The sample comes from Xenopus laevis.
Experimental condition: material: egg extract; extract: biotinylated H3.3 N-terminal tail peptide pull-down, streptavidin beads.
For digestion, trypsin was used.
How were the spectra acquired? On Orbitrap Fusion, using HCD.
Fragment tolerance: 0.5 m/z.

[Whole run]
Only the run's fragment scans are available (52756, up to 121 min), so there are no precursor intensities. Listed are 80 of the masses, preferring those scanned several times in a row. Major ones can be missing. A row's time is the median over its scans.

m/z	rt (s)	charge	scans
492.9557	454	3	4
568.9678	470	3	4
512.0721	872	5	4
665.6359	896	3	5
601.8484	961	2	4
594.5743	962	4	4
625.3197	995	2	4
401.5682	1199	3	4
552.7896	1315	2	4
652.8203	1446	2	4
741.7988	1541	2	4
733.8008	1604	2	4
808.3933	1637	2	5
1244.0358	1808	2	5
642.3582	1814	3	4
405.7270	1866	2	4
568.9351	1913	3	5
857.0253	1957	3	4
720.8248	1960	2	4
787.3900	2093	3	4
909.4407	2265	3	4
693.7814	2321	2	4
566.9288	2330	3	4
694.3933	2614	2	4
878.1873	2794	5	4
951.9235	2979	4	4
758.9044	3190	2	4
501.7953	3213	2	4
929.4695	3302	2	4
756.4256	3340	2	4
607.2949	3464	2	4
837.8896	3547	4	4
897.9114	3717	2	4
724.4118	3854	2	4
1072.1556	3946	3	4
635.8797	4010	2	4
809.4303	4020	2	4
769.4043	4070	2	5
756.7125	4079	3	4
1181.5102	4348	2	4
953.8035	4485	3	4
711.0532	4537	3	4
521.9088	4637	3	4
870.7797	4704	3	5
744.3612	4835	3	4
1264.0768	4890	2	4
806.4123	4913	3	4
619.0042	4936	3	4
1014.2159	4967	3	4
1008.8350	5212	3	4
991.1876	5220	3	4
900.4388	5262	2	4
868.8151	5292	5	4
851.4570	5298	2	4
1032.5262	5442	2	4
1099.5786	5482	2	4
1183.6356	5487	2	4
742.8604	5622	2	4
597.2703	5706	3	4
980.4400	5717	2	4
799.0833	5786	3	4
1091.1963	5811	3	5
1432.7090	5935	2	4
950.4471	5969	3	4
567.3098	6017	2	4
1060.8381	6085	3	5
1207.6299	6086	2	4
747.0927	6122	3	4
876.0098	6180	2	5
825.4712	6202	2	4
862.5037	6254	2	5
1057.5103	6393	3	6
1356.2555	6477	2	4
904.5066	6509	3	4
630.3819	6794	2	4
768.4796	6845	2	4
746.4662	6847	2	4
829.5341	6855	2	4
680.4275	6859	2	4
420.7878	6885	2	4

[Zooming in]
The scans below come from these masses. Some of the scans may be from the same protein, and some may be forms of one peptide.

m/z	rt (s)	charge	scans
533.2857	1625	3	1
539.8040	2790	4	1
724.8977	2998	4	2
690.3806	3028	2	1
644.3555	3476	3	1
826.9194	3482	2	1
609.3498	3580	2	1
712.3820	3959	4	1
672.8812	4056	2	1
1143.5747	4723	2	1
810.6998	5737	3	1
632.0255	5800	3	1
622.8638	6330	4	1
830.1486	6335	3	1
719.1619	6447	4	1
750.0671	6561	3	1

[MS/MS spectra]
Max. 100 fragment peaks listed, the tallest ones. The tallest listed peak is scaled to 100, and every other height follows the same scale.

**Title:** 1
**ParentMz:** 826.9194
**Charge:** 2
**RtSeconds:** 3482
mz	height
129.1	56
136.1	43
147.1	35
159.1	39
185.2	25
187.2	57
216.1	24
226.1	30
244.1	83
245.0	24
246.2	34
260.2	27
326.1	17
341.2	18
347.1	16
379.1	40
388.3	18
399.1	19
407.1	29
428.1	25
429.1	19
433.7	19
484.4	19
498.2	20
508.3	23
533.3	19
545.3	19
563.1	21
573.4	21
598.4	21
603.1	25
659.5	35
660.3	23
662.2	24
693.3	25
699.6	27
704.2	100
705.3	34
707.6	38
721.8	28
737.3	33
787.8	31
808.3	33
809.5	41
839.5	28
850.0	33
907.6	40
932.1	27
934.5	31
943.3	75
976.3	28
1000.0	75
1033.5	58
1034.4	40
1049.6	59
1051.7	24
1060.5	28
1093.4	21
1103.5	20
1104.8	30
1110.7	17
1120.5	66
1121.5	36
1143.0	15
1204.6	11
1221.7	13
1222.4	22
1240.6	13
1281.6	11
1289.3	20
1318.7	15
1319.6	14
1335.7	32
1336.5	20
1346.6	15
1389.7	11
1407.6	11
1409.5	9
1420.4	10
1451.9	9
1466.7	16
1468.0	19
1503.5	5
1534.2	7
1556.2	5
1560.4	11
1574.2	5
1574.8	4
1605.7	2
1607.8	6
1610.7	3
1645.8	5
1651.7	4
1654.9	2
Possible sequences:
  SVMNTSGNSAPSLFLK [confident]
Matched peaks: {"y(1)-H2O": 129.1, "y(1)": 147.1, "a(2)": 159.1, "b(2)": 187.2, "y(2)": 260.2, "y(3)": 407.1, "b(5)": 533.3, "b(6)-NH3": 603.1, "y(6)": 704.2, "y(6) isotope": 705.3, "y(9)": 976.3, "y(10)": 1033.5, "y(10) isotope": 1034.4, "y(11)-NH3": 1103.5, "y(11)": 1120.5, "y(11) isotope": 1121.5, "y(12)-NH3": 1204.6, "y(12)": 1221.7, "y(13)-NH3": 1318.7, "y(13)-NH3 isotope": 1319.6, "y(13)": 1335.7, "y(13) isotope": 1336.5, "y(14)": 1466.7}

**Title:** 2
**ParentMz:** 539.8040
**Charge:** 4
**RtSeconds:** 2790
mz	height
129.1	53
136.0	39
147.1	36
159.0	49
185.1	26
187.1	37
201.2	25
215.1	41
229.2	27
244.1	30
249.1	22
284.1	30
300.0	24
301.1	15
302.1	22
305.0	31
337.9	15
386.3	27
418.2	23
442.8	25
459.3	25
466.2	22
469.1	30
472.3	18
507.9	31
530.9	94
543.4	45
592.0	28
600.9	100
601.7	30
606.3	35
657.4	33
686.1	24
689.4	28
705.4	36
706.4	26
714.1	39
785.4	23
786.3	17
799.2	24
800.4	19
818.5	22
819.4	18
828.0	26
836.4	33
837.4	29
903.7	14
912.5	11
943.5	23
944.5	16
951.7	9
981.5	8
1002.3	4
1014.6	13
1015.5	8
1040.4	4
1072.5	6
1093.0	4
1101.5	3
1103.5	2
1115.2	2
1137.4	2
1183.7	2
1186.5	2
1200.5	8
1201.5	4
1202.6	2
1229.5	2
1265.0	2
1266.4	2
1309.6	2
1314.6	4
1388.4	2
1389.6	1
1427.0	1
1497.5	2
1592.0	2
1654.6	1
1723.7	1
Possible sequences:
  VSLTTPMLIDAASASTKPKPK [confident]
Matched peaks: {"y(1)-H2O": 129.1, "y(1)": 147.1, "a(2)": 159.0, "b(2)": 187.1, "b(4) 2+": 201.2, "y(2)": 244.1, "b(3)": 300.0, "y(4)": 469.1, "y(9) 2+": 472.3, "y(10) 2+": 507.9, "y(11) 2+": 543.4, "y(12)-H2O 2+": 592.0, "y(12) 2+": 600.9, "y(13) 2+": 657.4, "y(14) 2+": 714.1, "y(7)": 785.4, "y(16) 2+": 828.0, "y(9)": 943.5, "y(9) isotope": 944.5, "y(10)": 1014.6, "y(10) isotope": 1015.5, "y(12)-NH3": 1183.7, "y(12)": 1200.5, "y(12) isotope": 1201.5}

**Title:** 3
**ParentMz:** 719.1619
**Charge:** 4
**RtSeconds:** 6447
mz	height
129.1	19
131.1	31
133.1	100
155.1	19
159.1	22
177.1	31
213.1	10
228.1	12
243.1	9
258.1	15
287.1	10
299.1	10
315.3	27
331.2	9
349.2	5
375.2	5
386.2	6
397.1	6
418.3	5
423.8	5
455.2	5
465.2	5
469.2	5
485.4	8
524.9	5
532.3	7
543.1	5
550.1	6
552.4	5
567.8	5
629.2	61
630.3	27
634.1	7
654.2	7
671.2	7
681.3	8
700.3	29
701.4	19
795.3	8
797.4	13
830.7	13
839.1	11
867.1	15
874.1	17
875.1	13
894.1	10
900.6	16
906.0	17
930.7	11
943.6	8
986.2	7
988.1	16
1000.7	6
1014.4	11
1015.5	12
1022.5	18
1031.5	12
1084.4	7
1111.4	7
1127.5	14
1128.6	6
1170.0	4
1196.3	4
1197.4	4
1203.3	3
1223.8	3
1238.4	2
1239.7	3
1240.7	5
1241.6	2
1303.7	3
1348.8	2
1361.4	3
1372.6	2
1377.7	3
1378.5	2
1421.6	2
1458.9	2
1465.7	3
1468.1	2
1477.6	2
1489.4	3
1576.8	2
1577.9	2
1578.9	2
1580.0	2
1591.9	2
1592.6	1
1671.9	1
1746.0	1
Possible sequences:
  SAVQVWLKDGIVLSHLINSLAPNSIAK [confident]
Matched peaks: {"y(1)-H2O": 129.1, "a(2)": 131.1, "b(5) 2+": 243.1, "b(3)": 258.1, "y(6) 2+": 315.3, "y(3)": 331.2, "b(4)": 386.2, "y(4)": 418.3, "b(5)": 485.4, "y(5)": 532.3, "y(6)": 629.2, "y(6) isotope": 630.3, "b(6)-NH3": 654.2, "b(6)": 671.2, "y(7)": 700.3, "y(8)-H2O": 795.3, "y(22) 3+": 797.4, "y(16) 2+": 839.1, "b(16) 2+": 874.1, "y(9)": 900.6, "y(25) 3+": 906.0, "b(17) 2+": 930.7, "y(10)": 1014.4, "b(19)-NH3 2+ or b(19)-H2O 2+": 1022.5, "b(19) 2+": 1031.5, "b(10)": 1084.4, "y(11)": 1127.5, "y(11) isotope": 1128.6, "y(12)": 1240.7, "y(12) isotope": 1241.6, "y(13)": 1377.7}

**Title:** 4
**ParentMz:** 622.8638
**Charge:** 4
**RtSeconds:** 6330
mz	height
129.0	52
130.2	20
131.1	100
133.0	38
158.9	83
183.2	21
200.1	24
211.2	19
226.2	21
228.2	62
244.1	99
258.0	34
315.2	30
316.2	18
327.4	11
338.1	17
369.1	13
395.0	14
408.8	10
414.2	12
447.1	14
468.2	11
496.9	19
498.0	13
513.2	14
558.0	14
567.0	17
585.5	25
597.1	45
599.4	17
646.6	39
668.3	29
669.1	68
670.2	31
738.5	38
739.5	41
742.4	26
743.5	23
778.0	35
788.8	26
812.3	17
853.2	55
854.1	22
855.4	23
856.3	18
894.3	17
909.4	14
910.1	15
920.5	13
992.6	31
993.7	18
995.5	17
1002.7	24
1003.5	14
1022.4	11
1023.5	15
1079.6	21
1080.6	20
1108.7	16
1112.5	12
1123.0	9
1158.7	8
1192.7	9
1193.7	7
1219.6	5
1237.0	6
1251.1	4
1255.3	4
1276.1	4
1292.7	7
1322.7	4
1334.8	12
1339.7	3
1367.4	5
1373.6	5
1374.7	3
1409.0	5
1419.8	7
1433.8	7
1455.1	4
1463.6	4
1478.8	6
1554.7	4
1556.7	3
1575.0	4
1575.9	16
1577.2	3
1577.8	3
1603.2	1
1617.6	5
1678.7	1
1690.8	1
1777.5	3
Possible sequences:
  SAVQVWLKDGIVLSHLINSLAPK [confident]
Matched peaks: {"y(1)-H2O": 129.0, "a(2)": 131.1, "y(2)-H2O": 226.2, "y(2)": 244.1, "b(3)": 258.0, "y(3)": 315.2, "b(4)-NH3": 369.1, "b(5)-NH3": 468.2, "y(9) 2+": 496.9, "y(11) 2+": 597.1, "b(11) 2+": 599.4, "y(12) 2+": 646.6, "y(18) 3+": 669.1, "y(7)": 742.4, "y(15) 2+": 788.8, "y(16) 2+": 853.2, "y(8)": 855.4, "b(8)-H2O": 894.3, "y(17) 2+": 909.4, "y(9)": 992.6, "y(9) isotope": 993.7, "y(18) 2+": 1002.7, "y(10)": 1079.6, "b(21) 2+": 1123.0, "y(11)": 1192.7, "y(11) isotope": 1193.7, "b(14)-H2O": 1478.8}

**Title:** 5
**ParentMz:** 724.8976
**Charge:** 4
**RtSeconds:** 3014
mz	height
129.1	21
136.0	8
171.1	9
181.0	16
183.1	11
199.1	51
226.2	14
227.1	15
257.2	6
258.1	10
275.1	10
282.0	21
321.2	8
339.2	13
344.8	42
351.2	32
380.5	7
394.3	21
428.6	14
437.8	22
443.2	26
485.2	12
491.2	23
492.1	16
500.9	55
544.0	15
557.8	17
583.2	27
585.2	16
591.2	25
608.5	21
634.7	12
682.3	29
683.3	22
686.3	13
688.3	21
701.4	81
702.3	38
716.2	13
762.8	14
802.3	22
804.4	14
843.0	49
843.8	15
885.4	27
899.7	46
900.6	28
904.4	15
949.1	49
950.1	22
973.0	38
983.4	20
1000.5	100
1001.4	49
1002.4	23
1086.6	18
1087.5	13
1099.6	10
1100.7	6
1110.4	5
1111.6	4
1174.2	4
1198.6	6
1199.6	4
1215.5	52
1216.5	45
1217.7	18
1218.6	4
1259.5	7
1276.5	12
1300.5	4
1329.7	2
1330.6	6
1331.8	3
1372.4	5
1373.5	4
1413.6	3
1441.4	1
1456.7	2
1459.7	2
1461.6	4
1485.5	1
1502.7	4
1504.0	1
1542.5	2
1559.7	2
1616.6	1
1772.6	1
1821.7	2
Possible sequences:
  KPLPDHVSIVEPKDEIVPTTPISEQK [confident]
Matched peaks: {"y(1)-H2O": 129.1, "b(2)": 226.2, "y(2)-H2O": 257.2, "y(2)-NH3": 258.1, "y(2)": 275.1, "b(3)-H2O": 321.2, "b(3)": 339.2, "b(6) 2+": 344.8, "y(6) 2+": 351.2, "b(7) 2+": 394.3, "b(8) 2+": 437.8, "y(4)": 491.2, "y(9) 2+": 500.9, "b(10) 2+": 544.0, "b(11) 2+": 608.5, "b(6)": 688.3, "y(6)": 701.4, "y(6) isotope": 702.3, "y(7)": 802.3, "b(15) 2+": 843.0, "b(16) 2+": 899.7, "b(17) 2+": 949.1, "y(9)-NH3": 983.4, "y(9)": 1000.5, "y(9) isotope": 1001.4, "b(10)": 1086.6, "b(10) isotope": 1087.5, "y(10)": 1099.6, "y(10) isotope": 1100.7, "b(11)-NH3": 1198.6, "b(11)-NH3 isotope": 1199.6, "b(11)": 1215.5, "b(11) isotope": 1216.5, "y(13)": 1456.7}

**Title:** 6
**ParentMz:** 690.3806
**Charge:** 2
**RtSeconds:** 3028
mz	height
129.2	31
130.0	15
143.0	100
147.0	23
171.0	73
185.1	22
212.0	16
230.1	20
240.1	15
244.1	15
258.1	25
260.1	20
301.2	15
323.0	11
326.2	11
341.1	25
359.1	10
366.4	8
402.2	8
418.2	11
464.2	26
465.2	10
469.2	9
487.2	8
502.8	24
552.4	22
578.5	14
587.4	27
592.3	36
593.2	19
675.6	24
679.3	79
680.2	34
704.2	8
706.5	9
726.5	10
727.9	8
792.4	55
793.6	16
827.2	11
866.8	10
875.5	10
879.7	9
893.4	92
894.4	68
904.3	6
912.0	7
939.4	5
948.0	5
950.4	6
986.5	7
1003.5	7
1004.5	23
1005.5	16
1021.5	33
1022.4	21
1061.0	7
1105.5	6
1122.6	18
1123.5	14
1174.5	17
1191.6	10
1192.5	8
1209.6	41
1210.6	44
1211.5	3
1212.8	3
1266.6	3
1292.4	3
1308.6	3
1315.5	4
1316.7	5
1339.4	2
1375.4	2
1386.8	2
Possible sequences:
  AVSTQTLSGAGFLK [confident]
Matched peaks: {"y(1)-H2O": 129.2, "a(2)": 143.0, "y(1)": 147.0, "b(2)": 171.0, "a(3)": 230.1, "b(3)-H2O": 240.1, "b(3)": 258.1, "y(2)": 260.1, "b(4)-H2O": 341.1, "b(4)": 359.1, "y(4)": 464.2, "y(4) isotope": 465.2, "b(5)-H2O": 469.2, "b(5)": 487.2, "y(6)": 592.3, "y(6) isotope": 593.2, "y(7)": 679.3, "y(7) isotope": 680.2, "y(8)": 792.4, "y(8) isotope": 793.6, "y(9)-H2O": 875.5, "y(9)": 893.4, "y(9) isotope": 894.4, "y(10)-H2O": 1003.5, "y(10)-NH3": 1004.5, "y(10)-NH3 isotope": 1005.5, "y(10)": 1021.5, "y(10) isotope": 1022.4, "y(11)-NH3": 1105.5, "y(11)": 1122.6, "y(11) isotope": 1123.5, "y(12)-H2O": 1191.6, "y(12)": 1209.6, "y(13)": 1308.6}

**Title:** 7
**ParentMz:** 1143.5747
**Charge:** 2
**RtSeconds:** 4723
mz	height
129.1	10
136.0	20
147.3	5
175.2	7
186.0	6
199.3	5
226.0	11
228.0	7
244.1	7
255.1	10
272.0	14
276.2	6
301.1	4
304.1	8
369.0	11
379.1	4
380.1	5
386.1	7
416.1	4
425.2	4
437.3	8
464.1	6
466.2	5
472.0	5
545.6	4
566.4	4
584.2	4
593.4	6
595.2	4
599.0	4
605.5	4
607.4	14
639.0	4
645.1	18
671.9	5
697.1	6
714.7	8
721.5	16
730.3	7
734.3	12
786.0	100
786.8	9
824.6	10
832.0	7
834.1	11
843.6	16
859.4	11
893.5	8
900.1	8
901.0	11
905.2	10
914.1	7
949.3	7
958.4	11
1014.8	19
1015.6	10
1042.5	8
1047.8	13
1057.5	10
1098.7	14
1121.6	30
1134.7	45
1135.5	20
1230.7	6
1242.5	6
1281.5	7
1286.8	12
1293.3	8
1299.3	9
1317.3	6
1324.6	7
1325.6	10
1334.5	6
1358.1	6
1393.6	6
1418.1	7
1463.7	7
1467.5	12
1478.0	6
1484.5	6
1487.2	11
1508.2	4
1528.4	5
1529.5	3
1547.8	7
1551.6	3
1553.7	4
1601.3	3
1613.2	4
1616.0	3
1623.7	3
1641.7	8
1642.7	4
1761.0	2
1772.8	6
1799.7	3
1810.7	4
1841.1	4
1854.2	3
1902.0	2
Possible sequences:
  AGELTEDEVERVVTIMQNPR [confident]
Matched peaks: {"b(2)": 129.1, "y(1)": 175.2, "y(2)-NH3": 255.1, "y(2)": 272.0, "y(3)-NH3": 369.0, "y(3)": 386.1, "b(5)": 472.0, "y(10) 2+": 607.4, "y(5)": 645.1, "y(11) 2+": 671.9, "y(12) 2+": 721.5, "y(13) 2+": 786.0, "y(14) 2+": 843.6, "y(7)": 859.4, "y(8)": 958.4, "y(9)": 1057.5, "prec-H2O 2+": 1134.7, "y(11)-H2O": 1324.6, "y(11)-NH3": 1325.6, "y(13)-NH3": 1553.7, "b(15)-H2O": 1623.7, "b(15)": 1641.7, "b(15) isotope": 1642.7, "b(16)": 1772.8}

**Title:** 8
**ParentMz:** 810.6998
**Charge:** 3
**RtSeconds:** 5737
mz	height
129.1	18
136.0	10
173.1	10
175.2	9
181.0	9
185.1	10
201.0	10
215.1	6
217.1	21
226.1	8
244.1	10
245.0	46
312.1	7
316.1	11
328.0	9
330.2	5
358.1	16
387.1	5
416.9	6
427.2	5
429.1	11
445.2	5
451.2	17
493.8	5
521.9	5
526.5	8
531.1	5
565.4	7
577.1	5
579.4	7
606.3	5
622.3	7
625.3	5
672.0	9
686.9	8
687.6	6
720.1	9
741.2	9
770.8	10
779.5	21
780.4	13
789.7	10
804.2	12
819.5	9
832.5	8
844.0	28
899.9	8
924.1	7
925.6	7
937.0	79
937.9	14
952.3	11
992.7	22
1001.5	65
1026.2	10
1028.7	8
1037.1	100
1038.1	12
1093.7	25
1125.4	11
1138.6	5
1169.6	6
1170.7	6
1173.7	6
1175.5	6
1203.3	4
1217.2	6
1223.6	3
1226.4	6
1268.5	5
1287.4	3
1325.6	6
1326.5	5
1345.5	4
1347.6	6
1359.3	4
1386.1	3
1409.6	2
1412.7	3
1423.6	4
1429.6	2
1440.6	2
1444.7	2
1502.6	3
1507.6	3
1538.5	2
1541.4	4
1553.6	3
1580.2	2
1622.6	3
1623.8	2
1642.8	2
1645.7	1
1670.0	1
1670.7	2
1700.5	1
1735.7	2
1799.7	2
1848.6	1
Possible sequences:
  DEIAEWESQVTQYERDFER [confident]
Matched peaks: {"Imm-Y": 136.0, "y(1)": 175.2, "y(3) 2+": 226.1, "b(2)": 245.0, "a(3)": 330.2, "b(3)": 358.1, "b(4)": 429.1, "y(3)": 451.2, "y(9) 2+": 622.3, "y(10) 2+": 672.0, "y(12)-NH3 2+ or y(12)-H2O 2+": 770.8, "y(12) 2+": 779.5, "y(13) 2+": 844.0, "y(14) 2+": 937.0, "y(15)-H2O 2+ or y(15)-NH3 2+": 992.7, "y(15) 2+": 1001.5, "y(16) 2+": 1037.1, "y(17) 2+": 1093.7, "y(8)-NH3": 1125.4}

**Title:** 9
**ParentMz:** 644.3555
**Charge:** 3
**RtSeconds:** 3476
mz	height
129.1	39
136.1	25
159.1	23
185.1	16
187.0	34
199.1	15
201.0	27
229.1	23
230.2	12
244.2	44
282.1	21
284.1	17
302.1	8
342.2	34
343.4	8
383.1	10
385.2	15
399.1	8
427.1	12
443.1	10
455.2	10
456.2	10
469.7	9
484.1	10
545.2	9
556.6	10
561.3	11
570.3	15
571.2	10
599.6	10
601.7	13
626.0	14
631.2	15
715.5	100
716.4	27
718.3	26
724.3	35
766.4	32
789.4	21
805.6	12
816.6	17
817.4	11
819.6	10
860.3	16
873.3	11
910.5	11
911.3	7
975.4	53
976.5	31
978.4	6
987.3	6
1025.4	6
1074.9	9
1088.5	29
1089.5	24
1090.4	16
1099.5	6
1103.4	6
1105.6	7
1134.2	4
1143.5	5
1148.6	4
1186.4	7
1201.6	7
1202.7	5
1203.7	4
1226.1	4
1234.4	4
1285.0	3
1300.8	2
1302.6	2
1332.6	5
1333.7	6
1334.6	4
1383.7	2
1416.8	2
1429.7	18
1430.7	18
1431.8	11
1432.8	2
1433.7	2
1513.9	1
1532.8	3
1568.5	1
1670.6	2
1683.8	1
Against scan 2, this peptide measures about 225.14 Da lighter. Recurring here: that scan's b(2), b(4) 2+ and y(2). Shifted by that mass, divided by the ion's charge: scan 2's y(9) to 718.3 (y(7) here), y(10) to 789.4 (y(8) here), y(12) to 975.4 (y(10) here), y(14) 2+ to 601.7 (y(12) 2+ here), y(16) 2+ to 715.5 (y(14) 2+ here).
Possible sequences:
  VSLTTPMLIDAASASTKPK [confident]
Matched peaks: {"y(1)-H2O": 129.1, "a(2)": 159.1, "b(2)": 187.0, "b(4) 2+": 201.0, "y(2)": 244.2, "b(3)-H2O": 282.1, "b(4)-H2O": 383.1, "y(4)-H2O": 455.2, "b(9)-H2O 2+": 469.7, "b(5)-H2O": 484.1, "y(12) 2+": 601.7, "y(6)": 631.2, "y(14) 2+": 715.5, "y(7)": 718.3, "y(15) 2+": 766.4, "y(8)": 789.4, "y(16) 2+": 816.6, "y(9)": 860.3, "y(17) 2+": 873.3, "y(10)": 975.4, "y(10) isotope": 976.5, "y(11)": 1088.5, "y(11) isotope": 1089.5, "y(12)": 1201.6, "y(12) isotope": 1202.7, "y(13)": 1332.6, "y(14)": 1429.7}

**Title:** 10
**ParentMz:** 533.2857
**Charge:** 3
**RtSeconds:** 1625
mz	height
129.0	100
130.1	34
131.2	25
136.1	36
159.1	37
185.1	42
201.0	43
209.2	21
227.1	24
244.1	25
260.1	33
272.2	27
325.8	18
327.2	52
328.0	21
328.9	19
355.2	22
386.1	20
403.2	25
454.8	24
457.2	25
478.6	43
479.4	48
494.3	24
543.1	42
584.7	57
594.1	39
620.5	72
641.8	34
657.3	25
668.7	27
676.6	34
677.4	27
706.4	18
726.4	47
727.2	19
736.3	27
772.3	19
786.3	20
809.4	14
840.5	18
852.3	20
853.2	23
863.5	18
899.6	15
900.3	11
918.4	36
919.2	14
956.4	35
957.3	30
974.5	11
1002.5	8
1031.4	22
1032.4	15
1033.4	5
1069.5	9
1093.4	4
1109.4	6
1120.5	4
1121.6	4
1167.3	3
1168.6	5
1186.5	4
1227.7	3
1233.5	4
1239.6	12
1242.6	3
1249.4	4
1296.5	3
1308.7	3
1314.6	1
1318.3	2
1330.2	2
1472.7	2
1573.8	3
Possible sequences: unknown

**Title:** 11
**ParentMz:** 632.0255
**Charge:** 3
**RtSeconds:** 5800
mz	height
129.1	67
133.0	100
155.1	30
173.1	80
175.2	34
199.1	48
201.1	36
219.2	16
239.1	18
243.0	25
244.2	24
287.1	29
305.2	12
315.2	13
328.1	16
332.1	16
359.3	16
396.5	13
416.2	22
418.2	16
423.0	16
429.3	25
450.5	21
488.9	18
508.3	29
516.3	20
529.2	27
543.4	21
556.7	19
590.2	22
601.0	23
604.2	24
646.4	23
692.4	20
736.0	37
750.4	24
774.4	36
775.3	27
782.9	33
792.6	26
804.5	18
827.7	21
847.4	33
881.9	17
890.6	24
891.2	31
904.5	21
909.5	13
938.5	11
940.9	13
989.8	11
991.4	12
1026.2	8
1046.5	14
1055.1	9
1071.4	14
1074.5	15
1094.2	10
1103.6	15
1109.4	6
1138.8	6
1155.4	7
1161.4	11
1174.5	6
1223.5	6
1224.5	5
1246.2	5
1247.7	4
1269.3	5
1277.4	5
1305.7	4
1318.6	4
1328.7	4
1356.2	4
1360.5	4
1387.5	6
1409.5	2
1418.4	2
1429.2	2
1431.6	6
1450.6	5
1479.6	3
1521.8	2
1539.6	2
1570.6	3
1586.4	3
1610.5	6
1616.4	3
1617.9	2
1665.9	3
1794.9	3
Possible sequences:
  LSEDRIQFLVYQILR as its M+1 isotope [confident]
Matched peaks: {"a(2)": 173.1, "y(1)": 175.2, "b(2)": 201.1, "y(4)": 529.2, "y(9) 2+": 590.2, "y(5)": 692.4, "y(6)-NH3": 774.4, "y(12) 2+": 782.9, "y(13) 2+": 847.4, "y(14) 2+": 890.6, "y(7)": 904.5}

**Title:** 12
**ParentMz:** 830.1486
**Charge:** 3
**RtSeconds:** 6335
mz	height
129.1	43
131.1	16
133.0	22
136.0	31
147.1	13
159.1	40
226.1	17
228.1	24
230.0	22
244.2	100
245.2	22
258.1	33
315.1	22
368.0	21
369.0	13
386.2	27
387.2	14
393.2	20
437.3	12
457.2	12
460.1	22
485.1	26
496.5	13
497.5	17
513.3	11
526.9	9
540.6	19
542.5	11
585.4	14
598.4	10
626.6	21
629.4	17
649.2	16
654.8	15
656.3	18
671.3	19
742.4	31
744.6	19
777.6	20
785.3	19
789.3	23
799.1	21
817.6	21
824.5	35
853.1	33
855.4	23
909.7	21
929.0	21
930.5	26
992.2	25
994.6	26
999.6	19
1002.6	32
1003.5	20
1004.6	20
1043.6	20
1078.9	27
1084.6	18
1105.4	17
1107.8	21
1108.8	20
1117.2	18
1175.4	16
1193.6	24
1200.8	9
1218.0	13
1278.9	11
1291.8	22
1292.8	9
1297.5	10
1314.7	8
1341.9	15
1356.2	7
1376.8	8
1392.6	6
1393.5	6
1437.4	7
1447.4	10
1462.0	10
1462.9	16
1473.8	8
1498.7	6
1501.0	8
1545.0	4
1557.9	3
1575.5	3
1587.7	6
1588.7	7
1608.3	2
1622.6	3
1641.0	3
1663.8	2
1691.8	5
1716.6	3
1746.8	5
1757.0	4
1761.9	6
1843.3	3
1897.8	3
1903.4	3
Same neutral mass as scan 4, at another charge and at about the same time. Recurring here: scan 4's b(3), y(2), y(3), y(7), y(8), y(16) 2+, y(17) 2+ and y(18) 2+.
Possible sequences:
  SAVQVWLKDGIVLSHLINSLAPK [confident]
Matched peaks: {"y(1)-H2O": 129.1, "a(2)": 131.1, "y(1)": 147.1, "Imm-W": 159.1, "y(2)-H2O": 226.1, "a(3)": 230.0, "y(2)": 244.2, "b(3)": 258.1, "y(3)": 315.1, "b(4)": 386.2, "a(5) or b(8) 2+": 457.2, "b(5)": 485.1, "y(6)": 629.4, "b(12) 2+": 649.2, "b(6)": 671.3, "y(7)": 742.4, "y(20) 3+": 744.6, "y(21) 3+": 777.6, "y(15) 2+": 789.3, "b(15) 2+": 817.6, "prec-H2O 3+": 824.5, "y(16) 2+": 853.1, "y(8)": 855.4, "y(17) 2+": 909.7, "b(17) 2+": 930.5, "y(18) 2+": 1002.6, "b(10)": 1084.6, "y(12)": 1291.8, "y(12) isotope": 1292.8, "y(14)": 1462.0, "b(16)": 1746.8}

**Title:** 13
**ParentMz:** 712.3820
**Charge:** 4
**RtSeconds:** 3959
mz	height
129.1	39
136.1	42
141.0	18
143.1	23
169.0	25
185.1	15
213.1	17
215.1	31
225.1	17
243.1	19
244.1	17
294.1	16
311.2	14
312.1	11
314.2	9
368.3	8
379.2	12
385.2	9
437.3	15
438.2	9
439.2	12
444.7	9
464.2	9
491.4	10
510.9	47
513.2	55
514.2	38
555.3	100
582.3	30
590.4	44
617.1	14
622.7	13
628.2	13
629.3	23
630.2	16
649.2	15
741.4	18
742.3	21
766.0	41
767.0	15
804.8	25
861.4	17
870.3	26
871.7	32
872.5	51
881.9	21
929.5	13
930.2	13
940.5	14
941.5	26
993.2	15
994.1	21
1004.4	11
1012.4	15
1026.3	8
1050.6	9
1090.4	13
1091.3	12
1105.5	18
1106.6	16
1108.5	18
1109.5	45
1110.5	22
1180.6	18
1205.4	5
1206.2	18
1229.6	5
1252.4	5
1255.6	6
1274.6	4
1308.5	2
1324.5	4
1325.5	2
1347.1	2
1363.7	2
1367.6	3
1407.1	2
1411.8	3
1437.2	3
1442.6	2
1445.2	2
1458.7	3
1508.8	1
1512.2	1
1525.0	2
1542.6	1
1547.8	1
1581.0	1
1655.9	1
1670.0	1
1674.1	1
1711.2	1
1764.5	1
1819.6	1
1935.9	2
Possible sequences:
  IVSHPTLLQDPDVREFLEKDELPR [tentative]
  IVSHPTLIQDPDVREFLEKDELPR [tentative]
The I/L forms fit the peaks equally well.
Matched peaks (best match): {"a(2)": 185.1, "b(2)": 213.1, "y(3)-NH3": 368.3, "y(6) 2+": 379.2, "y(3)": 385.2, "b(4)": 437.3, "y(12) 3+": 510.9, "y(5)": 629.3, "y(12) 2+": 766.0, "b(8)": 861.4, "y(14) 2+": 871.7, "y(15) 2+": 929.5, "b(19) 2+": 1109.5, "y(20) 2+": 1205.4, "y(21) 2+": 1274.6, "y(22)-H2O 2+": 1308.5, "y(23) 2+": 1367.6}

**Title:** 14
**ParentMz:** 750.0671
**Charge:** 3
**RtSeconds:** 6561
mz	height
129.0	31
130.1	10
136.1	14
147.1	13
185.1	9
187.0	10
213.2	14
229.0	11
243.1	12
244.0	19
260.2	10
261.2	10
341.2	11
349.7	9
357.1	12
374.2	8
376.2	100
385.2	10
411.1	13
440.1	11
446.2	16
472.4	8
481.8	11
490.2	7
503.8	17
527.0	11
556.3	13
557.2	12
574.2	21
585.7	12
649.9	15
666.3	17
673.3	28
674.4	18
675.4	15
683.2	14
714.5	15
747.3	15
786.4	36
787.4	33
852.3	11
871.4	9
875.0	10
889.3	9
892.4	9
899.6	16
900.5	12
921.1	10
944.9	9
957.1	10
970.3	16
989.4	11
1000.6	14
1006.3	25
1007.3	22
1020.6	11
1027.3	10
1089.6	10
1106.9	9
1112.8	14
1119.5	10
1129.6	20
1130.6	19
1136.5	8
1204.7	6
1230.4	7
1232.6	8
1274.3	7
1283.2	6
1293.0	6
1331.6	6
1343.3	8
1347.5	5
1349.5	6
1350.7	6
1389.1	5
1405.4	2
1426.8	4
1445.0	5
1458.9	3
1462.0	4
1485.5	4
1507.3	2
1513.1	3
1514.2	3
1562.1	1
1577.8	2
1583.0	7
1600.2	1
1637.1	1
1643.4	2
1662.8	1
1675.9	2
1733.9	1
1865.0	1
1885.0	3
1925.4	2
Possible sequences:
  IDQKYDNELETILVQWIK [confident]
Matched peaks: {"y(1)-H2O": 129.0, "Imm-Y": 136.1, "y(1)": 147.1, "b(2)": 229.0, "y(2)-NH3 or b(4) 2+": 243.1, "y(2)": 260.2, "b(3)": 357.1, "y(3)": 446.2, "b(8) 2+": 503.8, "y(9)-H2O 2+ or y(4)-H2O": 556.3, "y(4)": 574.2, "b(11)-H2O 2+": 666.3, "y(5)": 673.3, "y(6)": 786.4, "y(7)": 899.6, "y(7) isotope": 900.5, "b(8)-NH3": 989.4, "y(8)": 1000.6, "b(8)": 1006.3, "b(9)": 1119.5, "y(9)": 1129.6, "b(11)-H2O": 1331.6, "b(11)": 1349.5, "b(11) isotope": 1350.7}

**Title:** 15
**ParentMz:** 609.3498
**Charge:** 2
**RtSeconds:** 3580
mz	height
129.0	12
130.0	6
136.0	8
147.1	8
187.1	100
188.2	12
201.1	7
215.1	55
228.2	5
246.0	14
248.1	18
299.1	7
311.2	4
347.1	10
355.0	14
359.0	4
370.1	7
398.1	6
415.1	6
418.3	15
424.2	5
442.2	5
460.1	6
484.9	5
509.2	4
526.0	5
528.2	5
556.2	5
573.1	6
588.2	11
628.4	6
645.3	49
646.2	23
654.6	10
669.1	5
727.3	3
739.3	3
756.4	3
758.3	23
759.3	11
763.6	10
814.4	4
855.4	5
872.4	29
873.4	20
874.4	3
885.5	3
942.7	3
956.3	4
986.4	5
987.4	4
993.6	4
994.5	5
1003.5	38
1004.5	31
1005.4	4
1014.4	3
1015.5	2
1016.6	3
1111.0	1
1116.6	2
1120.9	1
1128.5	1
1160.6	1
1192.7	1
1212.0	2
Possible sequences:
  TLMNLGGIAVTK [confident]
Matched peaks: {"y(1)-H2O": 129.0, "y(1)": 147.1, "a(2)": 187.1, "b(2)": 215.1, "y(2)": 248.1, "y(3)": 347.1, "y(4)": 418.3, "b(4)-H2O": 442.2, "b(4)": 460.1, "b(5)-NH3": 556.2, "b(5)": 573.1, "y(6)": 588.2, "y(7)": 645.3, "y(7) isotope": 646.2, "y(8)": 758.3, "y(8) isotope": 759.3, "y(9)-NH3": 855.4, "y(9)": 872.4, "y(9) isotope": 873.4, "y(10)-NH3": 986.4, "y(10)": 1003.5, "y(10) isotope": 1004.5, "y(11)": 1116.6}

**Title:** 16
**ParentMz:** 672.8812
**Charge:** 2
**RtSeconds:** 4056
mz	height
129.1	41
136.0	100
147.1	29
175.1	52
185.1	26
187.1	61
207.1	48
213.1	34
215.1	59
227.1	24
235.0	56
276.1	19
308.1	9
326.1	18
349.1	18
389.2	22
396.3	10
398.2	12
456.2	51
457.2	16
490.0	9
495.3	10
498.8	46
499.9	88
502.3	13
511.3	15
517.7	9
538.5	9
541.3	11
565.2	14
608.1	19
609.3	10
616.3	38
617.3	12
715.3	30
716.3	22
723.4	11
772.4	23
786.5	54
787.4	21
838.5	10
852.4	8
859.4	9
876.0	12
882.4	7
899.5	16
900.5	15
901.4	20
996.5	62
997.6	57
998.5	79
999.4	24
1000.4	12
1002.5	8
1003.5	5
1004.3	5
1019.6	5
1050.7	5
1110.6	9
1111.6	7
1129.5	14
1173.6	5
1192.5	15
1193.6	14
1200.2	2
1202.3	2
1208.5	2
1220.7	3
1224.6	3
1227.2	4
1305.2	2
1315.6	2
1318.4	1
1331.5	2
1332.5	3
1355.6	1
Possible sequences:
  YANPLAVNILEK [confident]
Matched peaks: {"y(1)-H2O": 129.1, "y(1)": 147.1, "a(2)": 207.1, "b(2)": 235.0, "y(2)": 276.1, "b(3)": 349.1, "y(3)": 389.2, "y(9) 2+": 498.8, "y(4)": 502.3, "b(5)-H2O": 541.3, "y(5)": 616.3, "y(5) isotope": 617.3, "y(6)": 715.3, "y(7)": 786.5, "y(7) isotope": 787.4, "y(8)-NH3": 882.4, "y(8)": 899.5, "y(9)": 996.5, "y(10)": 1110.6, "y(10) isotope": 1111.6}

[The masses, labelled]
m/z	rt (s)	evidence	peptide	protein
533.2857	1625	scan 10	not assigned	-
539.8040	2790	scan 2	VSLTTPMLIDAASASTKPKPK	a variant or close relative of Sorting nexin-1 (A0A974HTC3)
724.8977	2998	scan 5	KPLPDHVSIVEPKDEIVPTTPISEQK	rps3-a (or a close relative)
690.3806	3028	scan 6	AVSTQTLSGAGFLK	Sorting nexin-1 (A0A974HTC3)
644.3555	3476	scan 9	VSLTTPMLIDAASASTKPK	Sorting nexin-1 (A0A974HTC3)
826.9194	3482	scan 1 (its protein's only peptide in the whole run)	SVMNTSGNSAPSLFLK	cnot10-b (or a close relative) (rests on one peptide)
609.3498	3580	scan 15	TLMNLGGIAVTK	tagln2.L
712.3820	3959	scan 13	IVSHPTLLQDPDVREFLEKDELPR (I or L uncertain)	Sorting nexin-1 (A0A974HTC3)
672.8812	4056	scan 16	YANPLAVNILEK	mapk12.S
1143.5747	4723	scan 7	AGELTEDEVERVVTIMQNPR	rps18.L
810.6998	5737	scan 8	DEIAEWESQVTQYERDFER	a variant or close relative of Sorting nexin-1 (A0A974HTC3)
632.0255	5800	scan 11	LSEDRIQFLVYQILR as its M+1 isotope	mapk12.S
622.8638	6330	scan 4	SAVQVWLKDGIVLSHLINSLAPK	a variant or close relative of tagln2.L
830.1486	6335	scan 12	SAVQVWLKDGIVLSHLINSLAPK	a variant or close relative of tagln2.L
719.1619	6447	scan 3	SAVQVWLKDGIVLSHLINSLAPNSIAK	tagln2.L
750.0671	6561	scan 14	IDQKYDNELETILVQWIK	tagln2.L

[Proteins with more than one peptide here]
- Scans 2, 6, 8, 9 and 13: 5 peptides of Sorting nexin-1 (XELAEV_18018086mg, A0A974HTC3) or of its close relatives.
- Scans 3, 4, 12, 14 and 15: 4 peptides of Transgelin (tagln2.L, A0A1L8FCQ5) or of its close relatives.
- Scans 11 and 16: 2 peptides of mitogen-activated protein kinase (mapk12.S, Q7ZZX6). These scans cover residues 125-139 and 279-290 of its 363 residues.